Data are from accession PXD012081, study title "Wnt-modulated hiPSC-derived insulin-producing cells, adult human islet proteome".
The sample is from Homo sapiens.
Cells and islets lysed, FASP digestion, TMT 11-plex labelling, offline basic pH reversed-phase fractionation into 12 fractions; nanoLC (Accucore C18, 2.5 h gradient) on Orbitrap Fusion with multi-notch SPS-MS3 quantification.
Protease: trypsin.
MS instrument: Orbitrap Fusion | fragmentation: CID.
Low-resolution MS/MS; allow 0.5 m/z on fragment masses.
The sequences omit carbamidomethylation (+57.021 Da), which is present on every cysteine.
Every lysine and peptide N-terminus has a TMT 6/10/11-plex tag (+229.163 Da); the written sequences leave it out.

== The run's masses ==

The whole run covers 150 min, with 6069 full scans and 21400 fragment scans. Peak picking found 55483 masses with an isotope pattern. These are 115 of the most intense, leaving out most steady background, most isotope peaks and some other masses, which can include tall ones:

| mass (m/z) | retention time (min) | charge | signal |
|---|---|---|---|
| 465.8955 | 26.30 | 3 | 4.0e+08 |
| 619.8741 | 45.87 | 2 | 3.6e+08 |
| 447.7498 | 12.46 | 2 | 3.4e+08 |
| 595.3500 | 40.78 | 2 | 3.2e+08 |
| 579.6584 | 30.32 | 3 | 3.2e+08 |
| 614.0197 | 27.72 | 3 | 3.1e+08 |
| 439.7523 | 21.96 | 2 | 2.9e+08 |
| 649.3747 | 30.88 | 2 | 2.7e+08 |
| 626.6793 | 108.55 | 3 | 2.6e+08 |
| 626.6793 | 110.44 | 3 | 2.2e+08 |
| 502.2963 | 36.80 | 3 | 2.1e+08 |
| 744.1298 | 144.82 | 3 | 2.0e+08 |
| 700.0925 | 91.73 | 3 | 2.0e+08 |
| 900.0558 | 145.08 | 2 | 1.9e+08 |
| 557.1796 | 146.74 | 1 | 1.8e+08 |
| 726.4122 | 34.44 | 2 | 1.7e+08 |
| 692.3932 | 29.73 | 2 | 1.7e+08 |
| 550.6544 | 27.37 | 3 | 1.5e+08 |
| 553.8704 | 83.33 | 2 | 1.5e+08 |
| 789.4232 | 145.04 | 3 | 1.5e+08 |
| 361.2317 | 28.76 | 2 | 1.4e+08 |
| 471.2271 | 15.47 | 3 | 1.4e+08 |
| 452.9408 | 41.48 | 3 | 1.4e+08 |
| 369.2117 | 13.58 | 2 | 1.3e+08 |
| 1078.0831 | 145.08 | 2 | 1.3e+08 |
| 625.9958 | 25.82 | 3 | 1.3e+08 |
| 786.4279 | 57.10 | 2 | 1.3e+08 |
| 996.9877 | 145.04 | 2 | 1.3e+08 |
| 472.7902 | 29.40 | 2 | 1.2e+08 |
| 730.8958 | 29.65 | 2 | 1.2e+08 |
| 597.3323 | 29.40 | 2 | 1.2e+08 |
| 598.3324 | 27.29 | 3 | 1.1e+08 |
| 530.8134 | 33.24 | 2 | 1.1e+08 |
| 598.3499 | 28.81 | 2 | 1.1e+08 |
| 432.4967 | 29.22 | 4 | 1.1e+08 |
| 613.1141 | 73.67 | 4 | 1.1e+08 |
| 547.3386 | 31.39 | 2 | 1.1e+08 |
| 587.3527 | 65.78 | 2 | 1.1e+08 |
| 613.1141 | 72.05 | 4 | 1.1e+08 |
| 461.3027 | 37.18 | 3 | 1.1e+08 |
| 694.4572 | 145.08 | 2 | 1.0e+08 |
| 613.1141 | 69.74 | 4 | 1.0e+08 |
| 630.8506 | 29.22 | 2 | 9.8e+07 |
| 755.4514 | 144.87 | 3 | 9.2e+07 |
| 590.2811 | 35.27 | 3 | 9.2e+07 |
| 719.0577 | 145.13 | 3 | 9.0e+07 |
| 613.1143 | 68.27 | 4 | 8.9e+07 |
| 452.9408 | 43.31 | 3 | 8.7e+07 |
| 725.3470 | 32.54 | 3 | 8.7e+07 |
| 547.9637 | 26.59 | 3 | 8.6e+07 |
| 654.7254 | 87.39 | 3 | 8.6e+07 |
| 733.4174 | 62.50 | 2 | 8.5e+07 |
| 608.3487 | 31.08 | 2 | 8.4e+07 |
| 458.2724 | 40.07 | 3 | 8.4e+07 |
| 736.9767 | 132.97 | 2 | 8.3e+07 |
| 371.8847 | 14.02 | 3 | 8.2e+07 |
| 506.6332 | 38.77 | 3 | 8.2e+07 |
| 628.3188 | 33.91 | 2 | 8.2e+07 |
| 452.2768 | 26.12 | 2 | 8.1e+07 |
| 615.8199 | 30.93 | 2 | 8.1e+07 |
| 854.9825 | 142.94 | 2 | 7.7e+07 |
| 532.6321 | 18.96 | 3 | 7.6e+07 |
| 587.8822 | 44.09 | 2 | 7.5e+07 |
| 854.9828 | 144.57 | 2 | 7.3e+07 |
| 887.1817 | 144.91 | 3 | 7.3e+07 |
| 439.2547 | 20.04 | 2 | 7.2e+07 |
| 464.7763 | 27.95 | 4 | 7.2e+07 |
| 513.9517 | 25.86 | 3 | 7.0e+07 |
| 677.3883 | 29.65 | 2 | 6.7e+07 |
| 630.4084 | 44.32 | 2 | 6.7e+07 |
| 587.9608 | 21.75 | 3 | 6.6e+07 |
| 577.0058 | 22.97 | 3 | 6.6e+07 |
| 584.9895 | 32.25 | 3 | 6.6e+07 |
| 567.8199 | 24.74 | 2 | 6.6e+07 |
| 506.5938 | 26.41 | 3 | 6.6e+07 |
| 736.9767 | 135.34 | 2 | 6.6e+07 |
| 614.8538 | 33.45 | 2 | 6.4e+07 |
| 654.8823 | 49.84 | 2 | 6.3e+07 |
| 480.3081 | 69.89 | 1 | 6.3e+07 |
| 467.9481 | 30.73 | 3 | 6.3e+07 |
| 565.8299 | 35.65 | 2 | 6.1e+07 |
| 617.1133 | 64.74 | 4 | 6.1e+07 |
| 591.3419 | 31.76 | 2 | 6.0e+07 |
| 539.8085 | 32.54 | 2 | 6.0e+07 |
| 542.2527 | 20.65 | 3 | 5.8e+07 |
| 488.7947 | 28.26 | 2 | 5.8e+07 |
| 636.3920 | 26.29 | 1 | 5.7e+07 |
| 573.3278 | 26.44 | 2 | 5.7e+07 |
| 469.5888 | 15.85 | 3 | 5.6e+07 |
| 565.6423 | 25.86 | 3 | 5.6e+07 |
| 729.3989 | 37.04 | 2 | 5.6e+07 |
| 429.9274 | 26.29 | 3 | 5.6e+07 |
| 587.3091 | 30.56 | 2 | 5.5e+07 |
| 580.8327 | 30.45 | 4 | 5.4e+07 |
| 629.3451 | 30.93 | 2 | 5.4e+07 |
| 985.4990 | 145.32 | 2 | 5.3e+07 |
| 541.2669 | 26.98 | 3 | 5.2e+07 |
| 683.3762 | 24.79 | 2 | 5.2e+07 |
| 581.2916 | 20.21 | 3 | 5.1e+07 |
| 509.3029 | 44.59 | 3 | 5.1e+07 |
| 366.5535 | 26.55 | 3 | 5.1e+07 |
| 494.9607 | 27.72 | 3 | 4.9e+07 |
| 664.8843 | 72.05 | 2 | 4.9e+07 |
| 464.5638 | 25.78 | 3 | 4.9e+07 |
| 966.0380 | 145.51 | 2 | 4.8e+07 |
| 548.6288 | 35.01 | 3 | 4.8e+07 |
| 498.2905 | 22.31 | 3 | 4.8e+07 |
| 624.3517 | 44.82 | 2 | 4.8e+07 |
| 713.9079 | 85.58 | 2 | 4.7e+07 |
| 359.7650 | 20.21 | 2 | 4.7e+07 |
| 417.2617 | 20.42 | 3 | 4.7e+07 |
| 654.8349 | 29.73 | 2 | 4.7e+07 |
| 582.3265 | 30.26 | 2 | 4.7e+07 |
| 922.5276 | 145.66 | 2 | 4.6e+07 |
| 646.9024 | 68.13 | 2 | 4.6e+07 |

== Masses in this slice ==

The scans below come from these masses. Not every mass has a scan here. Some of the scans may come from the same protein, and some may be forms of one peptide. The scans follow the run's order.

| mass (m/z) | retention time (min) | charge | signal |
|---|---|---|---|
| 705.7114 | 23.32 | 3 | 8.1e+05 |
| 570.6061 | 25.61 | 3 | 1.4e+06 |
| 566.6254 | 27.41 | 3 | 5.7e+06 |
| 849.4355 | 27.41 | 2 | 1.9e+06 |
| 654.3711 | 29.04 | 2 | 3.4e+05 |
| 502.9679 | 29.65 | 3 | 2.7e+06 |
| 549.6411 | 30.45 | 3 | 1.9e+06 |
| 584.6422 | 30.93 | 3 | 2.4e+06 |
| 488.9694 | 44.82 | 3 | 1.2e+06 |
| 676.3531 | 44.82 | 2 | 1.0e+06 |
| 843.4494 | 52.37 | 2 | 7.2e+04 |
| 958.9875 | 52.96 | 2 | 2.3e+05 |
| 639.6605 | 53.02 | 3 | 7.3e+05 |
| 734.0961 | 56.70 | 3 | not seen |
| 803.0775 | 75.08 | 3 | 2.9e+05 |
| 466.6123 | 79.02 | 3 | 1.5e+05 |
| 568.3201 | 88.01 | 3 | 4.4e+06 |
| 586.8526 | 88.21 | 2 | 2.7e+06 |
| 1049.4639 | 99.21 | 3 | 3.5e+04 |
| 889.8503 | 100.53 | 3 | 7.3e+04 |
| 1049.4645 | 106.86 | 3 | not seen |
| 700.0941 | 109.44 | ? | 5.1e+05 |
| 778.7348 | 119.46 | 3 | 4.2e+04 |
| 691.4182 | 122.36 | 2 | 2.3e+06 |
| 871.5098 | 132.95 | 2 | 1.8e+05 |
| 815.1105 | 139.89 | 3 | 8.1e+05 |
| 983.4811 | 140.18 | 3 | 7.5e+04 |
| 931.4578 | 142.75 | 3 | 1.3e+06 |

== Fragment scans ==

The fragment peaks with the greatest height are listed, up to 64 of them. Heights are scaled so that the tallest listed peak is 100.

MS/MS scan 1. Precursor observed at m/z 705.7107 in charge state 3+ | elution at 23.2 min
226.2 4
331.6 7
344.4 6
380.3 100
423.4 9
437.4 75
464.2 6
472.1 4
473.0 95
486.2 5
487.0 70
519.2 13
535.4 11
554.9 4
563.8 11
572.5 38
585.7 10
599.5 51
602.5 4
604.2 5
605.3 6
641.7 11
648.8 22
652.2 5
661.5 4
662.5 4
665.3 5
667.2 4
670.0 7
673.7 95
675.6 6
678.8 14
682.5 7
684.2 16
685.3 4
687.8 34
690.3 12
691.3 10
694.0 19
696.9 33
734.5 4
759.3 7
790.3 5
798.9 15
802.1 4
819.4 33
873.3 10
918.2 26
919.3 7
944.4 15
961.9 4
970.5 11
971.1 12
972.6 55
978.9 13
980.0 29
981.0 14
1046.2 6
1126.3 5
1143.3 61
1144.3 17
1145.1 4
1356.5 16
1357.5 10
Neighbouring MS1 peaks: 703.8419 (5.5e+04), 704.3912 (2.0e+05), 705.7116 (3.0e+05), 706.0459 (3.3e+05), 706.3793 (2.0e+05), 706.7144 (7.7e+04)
First choice: KGDNVPQVNGENTER (confidence 99%)
Fragment ions: {"380.3": "b3++", "437.4": "b4++", "487.0": "b5++", "519.2": "y4+", "535.4": "b6++", "572.5": "y10++", "599.5": "b7++", "648.8": "b8++", "670.0": "y12-H2O++", "678.8": "y12++", "696.9": "b9-H2O++", "734.5": "b10++", "759.3": "b3+", "798.9": "b11++", "819.4": "y7+", "873.3": "b4+", "918.2": "y8+", "919.3": "y8+ isotope", "971.1": "b14++", "972.6": "b5+", "1143.3": "y10+", "1144.3": "y10+ isotope", "1356.5": "y12+", "1357.5": "y12+ isotope"}

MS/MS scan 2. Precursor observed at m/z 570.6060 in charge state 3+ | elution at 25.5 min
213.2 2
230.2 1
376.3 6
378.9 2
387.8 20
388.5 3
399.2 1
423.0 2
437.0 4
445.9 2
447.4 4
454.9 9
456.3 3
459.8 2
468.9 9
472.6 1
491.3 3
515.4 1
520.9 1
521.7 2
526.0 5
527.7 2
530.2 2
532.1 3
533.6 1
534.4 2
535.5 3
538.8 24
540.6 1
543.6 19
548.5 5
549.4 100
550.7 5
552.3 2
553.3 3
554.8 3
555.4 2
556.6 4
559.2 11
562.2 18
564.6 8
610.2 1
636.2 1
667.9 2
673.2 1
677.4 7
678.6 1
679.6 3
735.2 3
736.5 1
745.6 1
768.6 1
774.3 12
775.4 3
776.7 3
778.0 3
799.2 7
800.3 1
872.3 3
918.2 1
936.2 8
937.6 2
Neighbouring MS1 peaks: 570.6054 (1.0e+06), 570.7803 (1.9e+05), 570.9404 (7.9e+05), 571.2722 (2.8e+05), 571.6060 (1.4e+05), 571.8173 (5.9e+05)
First choice: CM[Oxidation]FDHPDADK (confidence 99%)
Fragment ions: {"376.3": "y1+", "387.8": "y5++", "456.3": "y6++", "468.9": "b5++", "491.3": "y2+", "562.2": "y3+", "564.6": "prec-H2O+++", "667.9": "b9++", "677.4": "y4+", "774.3": "y5+", "775.4": "y5+ isotope", "799.2": "b4+", "800.3": "b4+ isotope", "936.2": "b5+"}

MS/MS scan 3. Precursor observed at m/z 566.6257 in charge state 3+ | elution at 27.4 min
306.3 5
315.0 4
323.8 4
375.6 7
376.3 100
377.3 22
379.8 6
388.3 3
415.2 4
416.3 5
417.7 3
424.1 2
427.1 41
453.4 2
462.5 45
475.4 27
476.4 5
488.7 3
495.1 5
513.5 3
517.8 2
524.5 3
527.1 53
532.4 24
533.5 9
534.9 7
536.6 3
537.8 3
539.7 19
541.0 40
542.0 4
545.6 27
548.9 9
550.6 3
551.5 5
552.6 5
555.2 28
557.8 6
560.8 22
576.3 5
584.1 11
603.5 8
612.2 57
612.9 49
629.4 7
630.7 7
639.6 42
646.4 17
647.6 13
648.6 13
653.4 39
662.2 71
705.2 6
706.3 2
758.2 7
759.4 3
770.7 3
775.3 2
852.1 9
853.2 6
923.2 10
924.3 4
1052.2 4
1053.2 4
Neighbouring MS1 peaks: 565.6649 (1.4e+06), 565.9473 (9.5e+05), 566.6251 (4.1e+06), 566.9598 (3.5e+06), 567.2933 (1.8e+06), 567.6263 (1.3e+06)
First choice: SVCEM[Oxidation]AENGVK (confidence 99%)
Fragment ions: {"376.3": "y1+", "377.3": "y1+ isotope", "416.3": "b2+", "427.1": "b5++", "462.5": "b6++", "475.4": "y2+", "476.4": "y2+ isotope", "527.1": "b7++", "532.4": "y3+", "533.5": "y3+ isotope", "560.8": "prec-H2O+++", "576.3": "b3+", "584.1": "b8++", "612.2": "b9++", "629.4": "y4-NH3+", "646.4": "y4+", "662.2": "b10++", "705.2": "b4+", "706.3": "b4+ isotope", "923.2": "b6+", "924.3": "b6+ isotope"}

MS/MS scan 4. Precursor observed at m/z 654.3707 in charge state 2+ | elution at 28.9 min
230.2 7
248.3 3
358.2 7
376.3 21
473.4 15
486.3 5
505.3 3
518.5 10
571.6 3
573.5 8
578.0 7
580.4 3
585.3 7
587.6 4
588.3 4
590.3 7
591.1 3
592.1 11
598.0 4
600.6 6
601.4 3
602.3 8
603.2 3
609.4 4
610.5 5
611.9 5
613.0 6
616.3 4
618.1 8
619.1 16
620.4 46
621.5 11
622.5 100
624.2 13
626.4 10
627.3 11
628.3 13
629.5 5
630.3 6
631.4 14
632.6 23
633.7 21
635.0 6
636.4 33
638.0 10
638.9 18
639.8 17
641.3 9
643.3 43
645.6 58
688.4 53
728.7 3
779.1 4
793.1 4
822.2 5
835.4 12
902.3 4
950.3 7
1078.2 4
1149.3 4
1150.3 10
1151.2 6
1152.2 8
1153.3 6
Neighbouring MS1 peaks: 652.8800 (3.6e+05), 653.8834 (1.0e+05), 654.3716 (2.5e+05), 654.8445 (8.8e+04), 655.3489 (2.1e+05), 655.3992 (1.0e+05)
First choice: QQSDFPK (confidence 99%)
Fragment ions: {"376.3": "y1+", "473.4": "y2+", "486.3": "b2+", "573.5": "b3+", "620.4": "y3+", "621.5": "y3+ isotope", "645.6": "prec-H2O++", "688.4": "b4+", "835.4": "b5+"}

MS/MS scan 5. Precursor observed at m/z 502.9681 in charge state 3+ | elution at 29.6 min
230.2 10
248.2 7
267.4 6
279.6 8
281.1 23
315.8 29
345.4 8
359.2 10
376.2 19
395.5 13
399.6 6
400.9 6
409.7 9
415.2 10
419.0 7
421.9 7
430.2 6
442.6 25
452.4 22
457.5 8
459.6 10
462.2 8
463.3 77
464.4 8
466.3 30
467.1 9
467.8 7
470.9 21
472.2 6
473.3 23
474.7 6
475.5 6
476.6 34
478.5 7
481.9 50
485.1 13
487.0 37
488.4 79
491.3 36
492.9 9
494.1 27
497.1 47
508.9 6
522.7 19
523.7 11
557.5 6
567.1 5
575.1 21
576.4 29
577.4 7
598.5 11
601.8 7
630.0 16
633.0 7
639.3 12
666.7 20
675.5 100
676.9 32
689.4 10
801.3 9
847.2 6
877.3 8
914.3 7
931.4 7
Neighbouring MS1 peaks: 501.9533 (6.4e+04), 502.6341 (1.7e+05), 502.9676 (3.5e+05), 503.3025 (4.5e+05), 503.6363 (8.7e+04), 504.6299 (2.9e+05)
First choice: ERDSTLISK (confidence 99%)
Fragment ions: {"315.8": "b3++", "345.4": "y4++", "359.2": "b1+ or b4++", "376.2": "y1+", "409.7": "b5++", "463.3": "y2+", "464.4": "y2+ isotope", "466.3": "b6++", "522.7": "b7++", "575.1": "y8++", "576.4": "y3+", "577.4": "y3+ isotope", "689.4": "y4+", "877.3": "y6+", "931.4": "b6+"}

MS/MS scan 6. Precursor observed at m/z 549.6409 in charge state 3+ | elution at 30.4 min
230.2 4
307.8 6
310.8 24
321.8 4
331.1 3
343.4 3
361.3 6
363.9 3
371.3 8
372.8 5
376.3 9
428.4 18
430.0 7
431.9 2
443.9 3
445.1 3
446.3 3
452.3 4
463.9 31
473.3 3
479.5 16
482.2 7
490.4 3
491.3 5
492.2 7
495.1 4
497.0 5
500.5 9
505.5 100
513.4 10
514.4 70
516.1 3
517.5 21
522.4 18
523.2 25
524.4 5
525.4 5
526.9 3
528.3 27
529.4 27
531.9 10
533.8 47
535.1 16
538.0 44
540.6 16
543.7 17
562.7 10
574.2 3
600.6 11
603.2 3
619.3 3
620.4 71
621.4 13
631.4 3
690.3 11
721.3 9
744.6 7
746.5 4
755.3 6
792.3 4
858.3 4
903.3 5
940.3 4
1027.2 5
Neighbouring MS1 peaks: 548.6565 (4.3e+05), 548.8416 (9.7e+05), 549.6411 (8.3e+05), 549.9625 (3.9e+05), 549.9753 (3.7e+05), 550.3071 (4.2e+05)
First choice: QHM[Oxidation]VNATPFK (confidence 99%)
Fragment ions: {"310.8": "y3++", "376.3": "y1+", "428.4": "b5++", "463.9": "b6++", "505.5": "b7-H2O++ or y2-H2O+", "514.4": "b7++", "523.2": "y2+", "524.4": "y2+ isotope", "543.7": "prec-H2O+++", "562.7": "b8++", "620.4": "y3+", "621.4": "y3+ isotope", "721.3": "y4+"}

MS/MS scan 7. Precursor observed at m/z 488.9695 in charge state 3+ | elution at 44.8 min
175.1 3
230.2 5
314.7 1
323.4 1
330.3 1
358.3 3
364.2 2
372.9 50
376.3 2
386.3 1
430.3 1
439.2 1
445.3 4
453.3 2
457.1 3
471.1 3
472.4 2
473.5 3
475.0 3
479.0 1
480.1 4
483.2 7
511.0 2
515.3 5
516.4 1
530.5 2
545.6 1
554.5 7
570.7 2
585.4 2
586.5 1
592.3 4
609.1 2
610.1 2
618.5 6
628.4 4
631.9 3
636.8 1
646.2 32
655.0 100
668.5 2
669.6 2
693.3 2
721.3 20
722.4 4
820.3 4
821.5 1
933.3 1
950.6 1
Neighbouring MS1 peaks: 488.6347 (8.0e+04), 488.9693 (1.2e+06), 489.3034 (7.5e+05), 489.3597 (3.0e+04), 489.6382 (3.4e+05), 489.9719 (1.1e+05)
First choice: QSFEVLKR (confidence 99%)
Fragment ions: {"175.1": "y1+", "358.3": "b1+", "372.9": "y4++", "445.3": "b2+", "515.3": "y2-NH3+", "516.4": "y2-NH3+ isotope", "554.5": "y7++", "592.3": "b3+", "628.4": "y3-NH3+", "646.2": "b7++", "721.3": "b4+", "722.4": "b4+ isotope", "820.3": "b5+"}

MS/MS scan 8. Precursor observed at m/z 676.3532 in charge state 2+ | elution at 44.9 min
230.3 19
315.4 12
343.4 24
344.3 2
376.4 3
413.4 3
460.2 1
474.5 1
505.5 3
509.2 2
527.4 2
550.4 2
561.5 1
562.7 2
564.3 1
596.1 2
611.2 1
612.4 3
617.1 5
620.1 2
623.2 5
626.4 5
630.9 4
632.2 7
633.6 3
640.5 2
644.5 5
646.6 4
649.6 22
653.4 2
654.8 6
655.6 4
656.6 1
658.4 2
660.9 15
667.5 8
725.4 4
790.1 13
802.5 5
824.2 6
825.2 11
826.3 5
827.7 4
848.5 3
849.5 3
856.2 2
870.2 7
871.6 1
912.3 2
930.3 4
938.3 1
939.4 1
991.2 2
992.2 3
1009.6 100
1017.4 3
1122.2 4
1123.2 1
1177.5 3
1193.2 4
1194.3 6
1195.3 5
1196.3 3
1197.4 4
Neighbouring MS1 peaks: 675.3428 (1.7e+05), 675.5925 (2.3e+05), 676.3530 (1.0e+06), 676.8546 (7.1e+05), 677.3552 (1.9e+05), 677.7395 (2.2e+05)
First choice: LPSFQQSCR (confidence 99%)
Fragment ions: {"315.4": "a1+", "343.4": "b1+", "413.4": "y6++", "505.5": "y8++", "527.4": "b3+", "667.5": "prec-H2O++", "802.5": "b5+", "825.2": "y6+", "826.3": "y6+ isotope", "1009.6": "y8+", "1017.4": "b7+", "1177.5": "b8+"}

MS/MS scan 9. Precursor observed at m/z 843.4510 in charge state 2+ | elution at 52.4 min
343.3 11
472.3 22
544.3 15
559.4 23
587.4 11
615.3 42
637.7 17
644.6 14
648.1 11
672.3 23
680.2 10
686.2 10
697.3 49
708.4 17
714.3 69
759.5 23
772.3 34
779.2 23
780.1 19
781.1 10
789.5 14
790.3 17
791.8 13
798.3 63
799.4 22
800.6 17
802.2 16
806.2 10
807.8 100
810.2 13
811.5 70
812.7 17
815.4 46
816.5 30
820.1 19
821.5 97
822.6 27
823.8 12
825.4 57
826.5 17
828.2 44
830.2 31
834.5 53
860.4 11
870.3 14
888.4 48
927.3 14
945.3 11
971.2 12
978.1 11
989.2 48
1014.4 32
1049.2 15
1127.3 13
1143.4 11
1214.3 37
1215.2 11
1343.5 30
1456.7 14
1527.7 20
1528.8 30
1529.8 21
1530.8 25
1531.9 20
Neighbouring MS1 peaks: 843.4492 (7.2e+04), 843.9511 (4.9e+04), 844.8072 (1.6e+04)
First choice: LESLSETPGPSSPR (confidence 99%)
Fragment ions: {"472.3": "b2+", "559.4": "b3+", "672.3": "b4+", "697.3": "y7+", "759.5": "b5+", "798.3": "y8+", "799.4": "y8+ isotope", "834.5": "prec-H2O++", "860.4": "a6+", "870.3": "b6-H2O+", "888.4": "b6+", "927.3": "y9+", "1014.4": "y10+", "1143.4": "b9+", "1343.5": "y13+"}

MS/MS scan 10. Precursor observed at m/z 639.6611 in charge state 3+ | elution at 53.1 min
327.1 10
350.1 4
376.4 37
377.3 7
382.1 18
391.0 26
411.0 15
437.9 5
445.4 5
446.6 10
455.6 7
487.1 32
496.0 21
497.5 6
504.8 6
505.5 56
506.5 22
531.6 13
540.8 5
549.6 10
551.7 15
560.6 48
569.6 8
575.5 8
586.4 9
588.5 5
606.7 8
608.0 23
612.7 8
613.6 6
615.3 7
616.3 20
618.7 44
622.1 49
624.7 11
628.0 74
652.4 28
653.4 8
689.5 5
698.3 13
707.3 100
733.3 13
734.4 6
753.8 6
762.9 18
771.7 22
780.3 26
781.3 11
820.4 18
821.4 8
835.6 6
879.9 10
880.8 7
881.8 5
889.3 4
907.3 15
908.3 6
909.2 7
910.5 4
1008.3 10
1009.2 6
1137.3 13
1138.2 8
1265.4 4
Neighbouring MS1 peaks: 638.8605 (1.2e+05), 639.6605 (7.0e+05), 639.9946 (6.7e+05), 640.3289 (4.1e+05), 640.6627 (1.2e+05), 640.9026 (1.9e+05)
First choice: ELNFSSTEQM[Oxidation]EK (confidence 99%)
Fragment ions: {"376.4": "y1+", "377.3": "y1+ isotope", "445.4": "b6-H2O++", "504.8": "b7++", "505.5": "y6++ or y2+", "549.6": "y7++", "569.6": "b8++", "586.4": "b3+", "652.4": "y3+", "653.4": "y3+ isotope", "707.3": "b10++", "733.3": "b4+", "734.4": "b4+ isotope", "780.3": "y4+", "781.3": "y4+ isotope", "820.4": "b5+", "821.4": "b5+ isotope", "907.3": "b6+", "908.3": "b6+ isotope", "909.2": "y5+", "1008.3": "b7+", "1009.2": "b7+ isotope", "1265.4": "b9+"}

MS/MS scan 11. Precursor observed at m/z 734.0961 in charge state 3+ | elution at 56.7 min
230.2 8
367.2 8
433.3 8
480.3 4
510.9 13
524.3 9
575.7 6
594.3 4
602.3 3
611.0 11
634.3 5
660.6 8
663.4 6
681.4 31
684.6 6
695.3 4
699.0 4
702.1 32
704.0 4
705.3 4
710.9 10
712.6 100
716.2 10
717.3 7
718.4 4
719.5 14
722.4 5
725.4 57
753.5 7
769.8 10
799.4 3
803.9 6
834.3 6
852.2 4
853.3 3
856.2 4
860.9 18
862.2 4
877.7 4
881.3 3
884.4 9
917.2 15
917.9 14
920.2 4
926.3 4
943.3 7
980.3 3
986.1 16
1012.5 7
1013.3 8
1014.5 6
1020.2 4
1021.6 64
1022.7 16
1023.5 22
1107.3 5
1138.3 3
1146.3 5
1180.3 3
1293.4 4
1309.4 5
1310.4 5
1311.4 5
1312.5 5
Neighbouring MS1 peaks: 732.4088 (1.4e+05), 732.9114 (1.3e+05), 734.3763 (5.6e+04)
First choice: HINTWVAEKTEGK (confidence 99%)
Fragment ions: {"367.2": "b1+", "433.3": "y2+", "480.3": "b2+", "510.9": "y5++", "594.3": "b3+", "611.0": "y7++", "660.6": "y8++", "663.4": "y4+", "695.3": "b4+", "753.5": "y9++", "769.8": "b9++", "803.9": "y10++", "860.9": "y11++", "881.3": "b5+", "884.4": "b11++", "917.2": "y12++"}

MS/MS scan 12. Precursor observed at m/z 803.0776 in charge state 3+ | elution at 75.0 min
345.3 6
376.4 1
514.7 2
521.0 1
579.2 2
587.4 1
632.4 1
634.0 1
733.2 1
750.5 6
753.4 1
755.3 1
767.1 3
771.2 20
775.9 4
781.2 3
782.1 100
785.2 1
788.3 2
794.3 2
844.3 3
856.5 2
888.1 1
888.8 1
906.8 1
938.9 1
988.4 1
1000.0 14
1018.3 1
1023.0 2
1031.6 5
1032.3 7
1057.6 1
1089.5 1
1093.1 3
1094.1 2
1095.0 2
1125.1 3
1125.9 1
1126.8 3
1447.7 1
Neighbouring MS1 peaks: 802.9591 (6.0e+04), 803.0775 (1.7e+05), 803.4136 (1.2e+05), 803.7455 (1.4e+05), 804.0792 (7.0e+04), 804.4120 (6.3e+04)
First choice: N[Deamidated]SVTPDMM[Oxidation]EEMYKK (confidence 45%) / N[Deamidated]SVTPDM[Oxidation]MEEMYKK (confidence 40%) / N[Deamidated]SVTPDMMEEM[Oxidation]YKK (confidence 10%)
Fragment ions (best match): {"345.3": "b1+", "514.7": "y4++", "782.1": "y8++", "1032.3": "y13++"}

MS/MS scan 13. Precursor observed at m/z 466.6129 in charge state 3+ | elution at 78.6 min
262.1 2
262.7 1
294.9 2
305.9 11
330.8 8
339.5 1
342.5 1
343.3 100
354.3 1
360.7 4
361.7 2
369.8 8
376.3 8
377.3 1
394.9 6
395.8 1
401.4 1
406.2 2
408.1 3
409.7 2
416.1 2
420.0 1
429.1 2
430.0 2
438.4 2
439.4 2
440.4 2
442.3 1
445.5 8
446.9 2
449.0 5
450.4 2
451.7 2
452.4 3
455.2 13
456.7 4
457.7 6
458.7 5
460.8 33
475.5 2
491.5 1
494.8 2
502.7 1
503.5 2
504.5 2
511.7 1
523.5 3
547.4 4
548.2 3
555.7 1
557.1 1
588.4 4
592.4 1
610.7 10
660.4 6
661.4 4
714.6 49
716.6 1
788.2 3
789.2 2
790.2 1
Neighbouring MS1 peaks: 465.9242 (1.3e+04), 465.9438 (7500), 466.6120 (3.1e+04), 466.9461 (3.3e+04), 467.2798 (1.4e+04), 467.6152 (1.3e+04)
First choice: FGLIQSM[Oxidation]K (confidence 99%)
Fragment ions: {"305.9": "y3++", "330.8": "b4++", "369.8": "y4++", "376.3": "y1+", "394.9": "b5++", "406.2": "a2+", "460.8": "prec-H2O+++", "523.5": "y2+", "547.4": "b3+", "660.4": "b4+"}

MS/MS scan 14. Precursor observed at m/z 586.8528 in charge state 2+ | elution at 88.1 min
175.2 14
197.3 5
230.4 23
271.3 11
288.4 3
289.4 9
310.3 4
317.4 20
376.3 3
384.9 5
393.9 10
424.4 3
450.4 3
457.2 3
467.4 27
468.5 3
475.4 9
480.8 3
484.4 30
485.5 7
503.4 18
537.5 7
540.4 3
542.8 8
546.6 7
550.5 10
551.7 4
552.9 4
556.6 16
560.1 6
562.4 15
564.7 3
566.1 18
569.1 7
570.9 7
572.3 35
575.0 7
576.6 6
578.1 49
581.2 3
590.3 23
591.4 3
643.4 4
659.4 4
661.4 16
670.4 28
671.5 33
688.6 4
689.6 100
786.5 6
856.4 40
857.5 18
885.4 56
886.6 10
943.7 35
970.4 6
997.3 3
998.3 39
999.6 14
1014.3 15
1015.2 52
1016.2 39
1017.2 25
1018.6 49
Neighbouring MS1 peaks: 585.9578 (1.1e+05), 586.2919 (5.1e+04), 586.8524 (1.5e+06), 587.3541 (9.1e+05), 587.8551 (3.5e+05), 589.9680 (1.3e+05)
First choice: SWSVPVIR (confidence 99%)
Fragment ions: {"175.2": "y1+", "271.3": "y2-NH3+", "288.4": "y2+", "289.4": "a1+", "317.4": "b1+", "467.4": "y4-NH3+", "468.5": "y4-NH3+ isotope", "475.4": "a2+", "484.4": "y4+", "485.5": "y4+ isotope", "503.4": "b2+", "562.4": "a3+", "572.3": "b3-H2O+", "578.1": "prec-H2O++", "590.3": "b3+", "591.4": "b3+ isotope", "661.4": "a4+", "670.4": "y6+", "689.6": "b4+", "786.5": "b5+", "856.4": "y7+", "857.5": "y7+ isotope", "885.4": "b6+"}

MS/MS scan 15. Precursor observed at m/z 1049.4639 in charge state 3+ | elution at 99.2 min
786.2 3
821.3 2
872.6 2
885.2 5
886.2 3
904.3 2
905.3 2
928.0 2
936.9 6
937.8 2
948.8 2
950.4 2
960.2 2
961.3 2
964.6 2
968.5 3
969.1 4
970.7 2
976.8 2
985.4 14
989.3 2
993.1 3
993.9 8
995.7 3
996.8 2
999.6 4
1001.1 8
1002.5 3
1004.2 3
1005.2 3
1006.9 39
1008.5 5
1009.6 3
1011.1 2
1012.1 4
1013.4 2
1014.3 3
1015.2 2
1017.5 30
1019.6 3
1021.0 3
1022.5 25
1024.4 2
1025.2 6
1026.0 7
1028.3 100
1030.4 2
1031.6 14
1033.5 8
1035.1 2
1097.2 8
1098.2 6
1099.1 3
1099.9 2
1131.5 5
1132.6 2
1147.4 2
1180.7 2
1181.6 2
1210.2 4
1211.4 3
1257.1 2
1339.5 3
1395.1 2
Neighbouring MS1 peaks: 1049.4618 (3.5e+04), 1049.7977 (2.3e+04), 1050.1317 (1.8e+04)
First choice: EMEQSMNM[Dioxidation]LNSNHELPDVSEFM[Oxidation]TR (confidence 15%) / EMEQSM[Dioxidation]NMLNSNHELPDVSEFM[Oxidation]TR (confidence 15%) / EM[Dioxidation]EQSMNMLNSNHELPDVSEFM[Oxidation]TR (confidence 10%) / something else (confidence 60%)
Fragment ions (best match): {"786.2": "y6+", "885.2": "y7+", "886.2": "y7+ isotope", "1097.2": "y9+", "1098.2": "y9+ isotope", "1210.2": "y10+", "1211.4": "y10+ isotope", "1339.5": "y11+"}

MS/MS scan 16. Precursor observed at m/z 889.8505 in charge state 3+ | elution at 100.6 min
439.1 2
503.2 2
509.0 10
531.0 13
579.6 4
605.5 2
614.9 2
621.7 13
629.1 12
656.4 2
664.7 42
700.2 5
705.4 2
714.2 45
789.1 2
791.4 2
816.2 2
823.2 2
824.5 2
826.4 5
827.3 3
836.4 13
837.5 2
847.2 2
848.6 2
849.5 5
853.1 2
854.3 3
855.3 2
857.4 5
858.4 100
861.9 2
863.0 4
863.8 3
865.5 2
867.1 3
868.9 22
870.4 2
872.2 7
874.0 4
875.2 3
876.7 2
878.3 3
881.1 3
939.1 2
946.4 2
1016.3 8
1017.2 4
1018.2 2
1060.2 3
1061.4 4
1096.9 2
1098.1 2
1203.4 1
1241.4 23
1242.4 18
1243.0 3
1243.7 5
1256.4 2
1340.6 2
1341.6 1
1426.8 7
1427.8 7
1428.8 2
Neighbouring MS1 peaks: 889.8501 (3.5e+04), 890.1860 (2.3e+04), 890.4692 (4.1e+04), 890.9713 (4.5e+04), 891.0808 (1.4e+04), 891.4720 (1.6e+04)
First choice: ILQGPHANPVAVPQPGASVQTK (confidence 99%)
Fragment ions: {"509.0": "y8++", "531.0": "b8++", "621.7": "y10++", "629.1": "b10++", "664.7": "b11++", "714.2": "b12++", "791.4": "y5+", "826.4": "b14++", "857.4": "b6-H2O+", "858.4": "b6-NH3+", "939.1": "b17++", "1016.3": "y8+", "1017.2": "y8+ isotope", "1241.4": "y10+", "1242.4": "y10+ isotope", "1426.8": "b12+", "1427.8": "b12+ isotope"}

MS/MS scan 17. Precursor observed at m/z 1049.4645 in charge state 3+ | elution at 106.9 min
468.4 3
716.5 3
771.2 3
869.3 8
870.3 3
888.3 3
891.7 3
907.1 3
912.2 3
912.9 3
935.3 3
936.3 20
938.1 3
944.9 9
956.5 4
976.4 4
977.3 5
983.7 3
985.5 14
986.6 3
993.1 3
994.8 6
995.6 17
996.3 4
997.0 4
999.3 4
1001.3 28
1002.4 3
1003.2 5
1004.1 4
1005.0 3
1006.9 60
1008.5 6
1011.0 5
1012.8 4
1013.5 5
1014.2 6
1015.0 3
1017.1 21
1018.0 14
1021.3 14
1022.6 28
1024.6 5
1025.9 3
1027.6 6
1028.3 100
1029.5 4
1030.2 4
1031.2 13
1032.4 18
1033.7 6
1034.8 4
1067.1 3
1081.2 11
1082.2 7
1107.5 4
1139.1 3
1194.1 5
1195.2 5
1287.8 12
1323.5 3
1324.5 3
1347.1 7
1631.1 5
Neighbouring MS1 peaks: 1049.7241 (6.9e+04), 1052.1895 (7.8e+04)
First choice: EM[Oxidation]EQSM[Dioxidation]NMLNSNHELPDVSEFMTR (confidence 25%) / EMEQSM[Dioxidation]NM[Oxidation]LNSNHELPDVSEFMTR (confidence 5%) / EM[Dioxidation]EQSMNM[Oxidation]LNSNHELPDVSEFMTR (confidence 5%) / something else (confidence 65%)
Fragment ions (best match): {"869.3": "y7+", "870.3": "y7+ isotope", "888.3": "y15++", "936.3": "y16-H2O++ or y16-NH3++", "944.9": "y16++", "985.5": "a6+", "995.6": "b6-H2O+", "1013.5": "b6+", "1033.7": "b15++", "1323.5": "y11+", "1324.5": "y11+ isotope"}

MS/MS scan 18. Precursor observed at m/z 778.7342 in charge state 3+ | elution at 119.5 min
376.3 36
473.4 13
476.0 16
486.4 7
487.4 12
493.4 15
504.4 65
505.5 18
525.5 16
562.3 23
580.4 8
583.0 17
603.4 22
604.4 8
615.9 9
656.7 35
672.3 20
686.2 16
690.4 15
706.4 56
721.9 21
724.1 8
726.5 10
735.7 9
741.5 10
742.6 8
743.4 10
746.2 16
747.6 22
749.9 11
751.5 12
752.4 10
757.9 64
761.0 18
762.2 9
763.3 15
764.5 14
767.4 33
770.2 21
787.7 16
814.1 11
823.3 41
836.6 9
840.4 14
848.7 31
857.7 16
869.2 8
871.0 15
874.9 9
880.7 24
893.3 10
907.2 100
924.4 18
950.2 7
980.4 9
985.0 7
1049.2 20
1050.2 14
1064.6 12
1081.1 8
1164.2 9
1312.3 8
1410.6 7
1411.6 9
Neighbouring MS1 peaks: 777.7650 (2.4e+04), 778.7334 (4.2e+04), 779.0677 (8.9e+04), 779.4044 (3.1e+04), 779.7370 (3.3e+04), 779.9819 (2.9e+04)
First choice: CTAPQYVDFVM[Oxidation]SSVQK (confidence 99%)
Fragment ions: {"376.3": "y1+", "486.4": "y2-H2O+", "504.4": "y2+", "505.5": "y2+ isotope", "562.3": "b3+", "583.0": "b8++", "603.4": "y3+", "604.4": "y3+ isotope", "656.7": "b9++", "672.3": "y4-H2O+", "690.4": "y4+", "814.1": "b12-H2O++", "823.3": "b12++", "907.2": "b14-H2O++", "924.4": "y6+", "950.2": "b6+", "980.4": "b15++", "1410.6": "b10+"}

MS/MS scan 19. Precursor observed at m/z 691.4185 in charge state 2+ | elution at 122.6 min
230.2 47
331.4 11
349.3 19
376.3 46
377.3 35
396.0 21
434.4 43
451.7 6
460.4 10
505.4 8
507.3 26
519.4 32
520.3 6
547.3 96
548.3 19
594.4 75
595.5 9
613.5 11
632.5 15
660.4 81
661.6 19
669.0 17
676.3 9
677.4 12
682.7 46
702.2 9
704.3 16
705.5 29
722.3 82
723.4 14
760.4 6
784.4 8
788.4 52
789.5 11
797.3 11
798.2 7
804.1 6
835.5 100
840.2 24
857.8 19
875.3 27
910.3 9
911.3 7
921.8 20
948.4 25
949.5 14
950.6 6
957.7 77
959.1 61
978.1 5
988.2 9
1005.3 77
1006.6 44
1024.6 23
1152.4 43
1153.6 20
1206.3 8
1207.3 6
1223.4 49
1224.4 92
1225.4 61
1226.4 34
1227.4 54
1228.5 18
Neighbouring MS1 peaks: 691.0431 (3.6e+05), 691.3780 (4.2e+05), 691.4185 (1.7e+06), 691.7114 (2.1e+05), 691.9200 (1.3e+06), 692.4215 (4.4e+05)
Against scan 13, this peptide measures about 15.99 Da lighter. The peaks in common include scan 13's b3+, b4+ and y1+. Shifted by that mass: that scan's y2+ to 507.3.
First choice: FGLIQSMK (confidence 99%)
Fragment ions: {"349.3": "a1+", "376.3": "y1+", "434.4": "b2+", "507.3": "y2+", "519.4": "a3+", "547.3": "b3+", "548.3": "b3+ isotope", "594.4": "y3+", "595.5": "y3+ isotope", "632.5": "a4+", "660.4": "b4+", "661.6": "b4+ isotope", "682.7": "prec-H2O++", "705.5": "y4-NH3+", "722.3": "y4+", "723.4": "y4+ isotope", "760.4": "a5+", "788.4": "b5+", "789.5": "b5+ isotope", "835.5": "y5+", "875.3": "b6+", "948.4": "y6+", "949.5": "y6+ isotope", "1005.3": "y7+", "1006.6": "b7+"}

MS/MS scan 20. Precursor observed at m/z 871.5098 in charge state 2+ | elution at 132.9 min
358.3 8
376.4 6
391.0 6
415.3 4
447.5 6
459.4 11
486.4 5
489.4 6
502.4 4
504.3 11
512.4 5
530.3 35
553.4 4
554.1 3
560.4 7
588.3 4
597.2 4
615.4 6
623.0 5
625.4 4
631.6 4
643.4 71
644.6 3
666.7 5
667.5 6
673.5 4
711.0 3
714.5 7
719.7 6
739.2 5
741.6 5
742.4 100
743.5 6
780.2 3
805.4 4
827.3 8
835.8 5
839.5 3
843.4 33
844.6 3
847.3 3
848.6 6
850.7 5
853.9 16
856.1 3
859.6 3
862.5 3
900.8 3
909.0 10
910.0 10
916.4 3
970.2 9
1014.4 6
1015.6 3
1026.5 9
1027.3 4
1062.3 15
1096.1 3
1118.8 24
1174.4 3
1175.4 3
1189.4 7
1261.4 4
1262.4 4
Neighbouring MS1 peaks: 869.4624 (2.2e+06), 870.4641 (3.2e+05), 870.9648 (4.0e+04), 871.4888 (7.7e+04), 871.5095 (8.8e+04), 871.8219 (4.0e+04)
First choice: no reliable match

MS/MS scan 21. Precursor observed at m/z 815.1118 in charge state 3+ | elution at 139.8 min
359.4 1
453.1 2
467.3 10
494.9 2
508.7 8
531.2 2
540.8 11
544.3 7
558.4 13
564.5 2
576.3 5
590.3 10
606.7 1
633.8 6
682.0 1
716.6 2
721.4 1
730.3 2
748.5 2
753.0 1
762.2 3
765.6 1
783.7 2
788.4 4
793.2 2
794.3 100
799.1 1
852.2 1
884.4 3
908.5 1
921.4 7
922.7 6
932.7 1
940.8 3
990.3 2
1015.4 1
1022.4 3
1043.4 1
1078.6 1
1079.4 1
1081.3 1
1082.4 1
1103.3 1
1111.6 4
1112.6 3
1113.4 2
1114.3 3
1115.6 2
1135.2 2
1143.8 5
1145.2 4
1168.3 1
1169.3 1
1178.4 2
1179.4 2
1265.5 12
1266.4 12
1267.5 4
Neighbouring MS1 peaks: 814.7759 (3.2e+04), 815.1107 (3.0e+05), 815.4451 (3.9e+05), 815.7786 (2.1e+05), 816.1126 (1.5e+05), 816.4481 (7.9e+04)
First choice: EKSEM[Oxidation]VPSCPFIYIIR (confidence 99%)
Fragment ions: {"467.3": "b4++", "590.3": "b6++", "716.6": "b2+", "762.2": "b9++", "921.4": "y7+", "940.8": "b12++", "1265.5": "y10+", "1266.4": "y10+ isotope"}

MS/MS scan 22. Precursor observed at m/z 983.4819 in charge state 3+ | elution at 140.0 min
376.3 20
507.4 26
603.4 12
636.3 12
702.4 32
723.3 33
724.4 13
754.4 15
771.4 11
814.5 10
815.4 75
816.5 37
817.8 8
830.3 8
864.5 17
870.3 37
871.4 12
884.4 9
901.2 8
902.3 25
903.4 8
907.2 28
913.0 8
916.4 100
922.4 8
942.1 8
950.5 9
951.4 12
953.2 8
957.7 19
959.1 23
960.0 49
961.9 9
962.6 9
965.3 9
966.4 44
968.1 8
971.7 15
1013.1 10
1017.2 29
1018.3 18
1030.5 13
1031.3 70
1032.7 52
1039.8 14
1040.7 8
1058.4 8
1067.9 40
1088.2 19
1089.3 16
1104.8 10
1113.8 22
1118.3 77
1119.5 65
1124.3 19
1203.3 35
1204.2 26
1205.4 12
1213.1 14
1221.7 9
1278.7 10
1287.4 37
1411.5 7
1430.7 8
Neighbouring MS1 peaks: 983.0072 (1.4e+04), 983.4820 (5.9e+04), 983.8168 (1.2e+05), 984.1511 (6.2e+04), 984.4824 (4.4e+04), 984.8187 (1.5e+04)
First choice: ASSQVLSESPSQDSLDAFM[Oxidation]SEMK (confidence 99%)
Fragment ions: {"376.3": "y1+", "603.4": "b4+", "636.3": "y3+", "702.4": "b5+ or y10++", "723.3": "y4+", "724.4": "y4+ isotope", "815.4": "b6+", "816.5": "b6+ isotope", "864.5": "b15-H2O++", "870.3": "y5+", "871.4": "y5+ isotope", "884.4": "b7-H2O+", "902.3": "b7+", "903.4": "b7+ isotope", "916.4": "y14++", "950.5": "y15-H2O++", "959.1": "y15++", "966.4": "b17++", "1017.2": "y6+", "1018.3": "y6+ isotope", "1031.3": "b8+", "1039.8": "b18++", "1058.4": "y17-H2O++", "1067.9": "y17++", "1088.2": "y7+", "1089.3": "y7+ isotope", "1113.8": "b19++", "1118.3": "b9+", "1124.3": "y18++", "1203.3": "y8+", "1204.2": "y8+ isotope", "1221.7": "b21++", "1287.4": "b22++", "1430.7": "b12+"}

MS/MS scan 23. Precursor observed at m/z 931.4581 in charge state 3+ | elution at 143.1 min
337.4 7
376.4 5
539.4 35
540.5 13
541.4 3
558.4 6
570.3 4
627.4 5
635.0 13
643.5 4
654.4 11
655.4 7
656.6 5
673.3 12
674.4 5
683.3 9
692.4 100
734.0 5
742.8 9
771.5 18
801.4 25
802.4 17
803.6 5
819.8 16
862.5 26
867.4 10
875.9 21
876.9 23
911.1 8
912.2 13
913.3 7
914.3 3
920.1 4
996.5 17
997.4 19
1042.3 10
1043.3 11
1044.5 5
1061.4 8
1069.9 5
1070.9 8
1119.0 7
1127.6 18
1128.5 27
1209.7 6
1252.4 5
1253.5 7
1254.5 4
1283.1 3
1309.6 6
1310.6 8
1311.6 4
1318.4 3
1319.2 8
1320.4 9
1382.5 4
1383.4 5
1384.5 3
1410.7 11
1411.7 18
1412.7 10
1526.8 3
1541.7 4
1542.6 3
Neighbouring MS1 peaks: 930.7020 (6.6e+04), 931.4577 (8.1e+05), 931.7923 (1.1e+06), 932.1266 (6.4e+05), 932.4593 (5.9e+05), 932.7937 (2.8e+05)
First choice: GRDDCGTFEDTGPLLQFDYK (confidence 98%)
Fragment ions: {"376.4": "y1+", "539.4": "y2+", "540.5": "y2+ isotope", "558.4": "b3+", "654.4": "y3+", "673.3": "b4+", "674.4": "b4+ isotope", "683.3": "b10-NH3++ or b10-H2O++", "801.4": "y4+", "819.8": "b13++", "875.9": "b14++", "996.5": "b16++", "1069.9": "b17++", "1127.6": "b18++", "1253.5": "y19++", "1309.6": "y9+", "1382.5": "b10+", "1410.7": "y10+"}

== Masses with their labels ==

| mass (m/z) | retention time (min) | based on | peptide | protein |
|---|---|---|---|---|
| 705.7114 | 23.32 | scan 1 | KGDNVPQVNGENTER | SCAF8 |
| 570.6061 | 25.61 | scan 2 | CM[Oxidation]FDHPDADK | DICER1 |
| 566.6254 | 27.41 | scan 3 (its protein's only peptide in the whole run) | SVCEM[Oxidation]AENGVK | PLIN2 (rests on one peptide) |
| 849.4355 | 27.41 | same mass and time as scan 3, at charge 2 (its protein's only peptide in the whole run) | SVCEM[Oxidation]AENGVK | PLIN2 (rests on one peptide) |
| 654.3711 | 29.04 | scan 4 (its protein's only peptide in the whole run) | QQSDFPK | DHX40 (rests on one peptide) |
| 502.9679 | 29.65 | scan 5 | ERDSTLISK | DICER1 |
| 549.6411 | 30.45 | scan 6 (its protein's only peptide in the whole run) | QHM[Oxidation]VNATPFK | ISG20L2 (rests on one peptide) |
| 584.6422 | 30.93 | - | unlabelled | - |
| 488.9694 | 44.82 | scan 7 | QSFEVLKR | RRP1B |
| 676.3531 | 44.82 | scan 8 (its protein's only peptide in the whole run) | LPSFQQSCR | COG8 (rests on one peptide) |
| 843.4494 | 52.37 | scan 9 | LESLSETPGPSSPR | ARHGEF5 |
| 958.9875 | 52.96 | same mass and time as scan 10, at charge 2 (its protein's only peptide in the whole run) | ELNFSSTEQM[Oxidation]EK | PDE6D (rests on one peptide) |
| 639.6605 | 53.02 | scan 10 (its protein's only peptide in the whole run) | ELNFSSTEQM[Oxidation]EK | PDE6D (rests on one peptide) |
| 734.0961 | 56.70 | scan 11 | HINTWVAEKTEGK | SERPINB6 |
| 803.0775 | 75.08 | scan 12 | N[Deamidated]SVTPDMM[Oxidation]EEMYKK (site uncertain) | RPL5 |
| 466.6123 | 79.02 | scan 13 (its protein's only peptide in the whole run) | FGLIQSM[Oxidation]K | IST1 (rests on one peptide) |
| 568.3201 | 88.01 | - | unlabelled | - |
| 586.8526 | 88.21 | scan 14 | SWSVPVIR | DNMT3A (or a close relative) |
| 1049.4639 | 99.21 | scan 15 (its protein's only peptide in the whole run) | EMEQSMNM[Dioxidation]LNSNHELPDVSEFM[Oxidation]TR (only a guess) | EMC7, if the peptide is right (rests on one peptide) |
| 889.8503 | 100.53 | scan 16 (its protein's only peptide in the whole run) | ILQGPHANPVAVPQPGASVQTK | RADX (rests on one peptide) |
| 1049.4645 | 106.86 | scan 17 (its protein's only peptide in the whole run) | EM[Oxidation]EQSM[Dioxidation]NMLNSNHELPDVSEFMTR (only a guess) | EMC7, if the peptide is right (rests on one peptide) |
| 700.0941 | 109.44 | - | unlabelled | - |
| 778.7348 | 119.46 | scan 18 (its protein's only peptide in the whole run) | CTAPQYVDFVM[Oxidation]SSVQK | MOB2 (rests on one peptide) |
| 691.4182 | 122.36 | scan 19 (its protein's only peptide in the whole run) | FGLIQSMK | IST1 (rests on one peptide) |
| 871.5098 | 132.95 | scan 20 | unlabelled | - |
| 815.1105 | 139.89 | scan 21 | EKSEM[Oxidation]VPSCPFIYIIR | NUP85 |
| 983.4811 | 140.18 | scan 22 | ASSQVLSESPSQDSLDAFM[Oxidation]SEMK | SLC4A1AP |
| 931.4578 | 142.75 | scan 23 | GRDDCGTFEDTGPLLQFDYK | RRP1B |

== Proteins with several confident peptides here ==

- Scans 2 and 5: 2 peptides of Endoribonuclease Dicer (DICER1, Q9UPY3). These scans cover residues 292-300 and 1648-1657 of its 1922 residues.
- Scans 7 and 23: 2 peptides of Ribosomal RNA processing protein 1 homolog B (RRP1B, Q14684). These scans cover residues 127-134 and 282-301 of its 758 residues.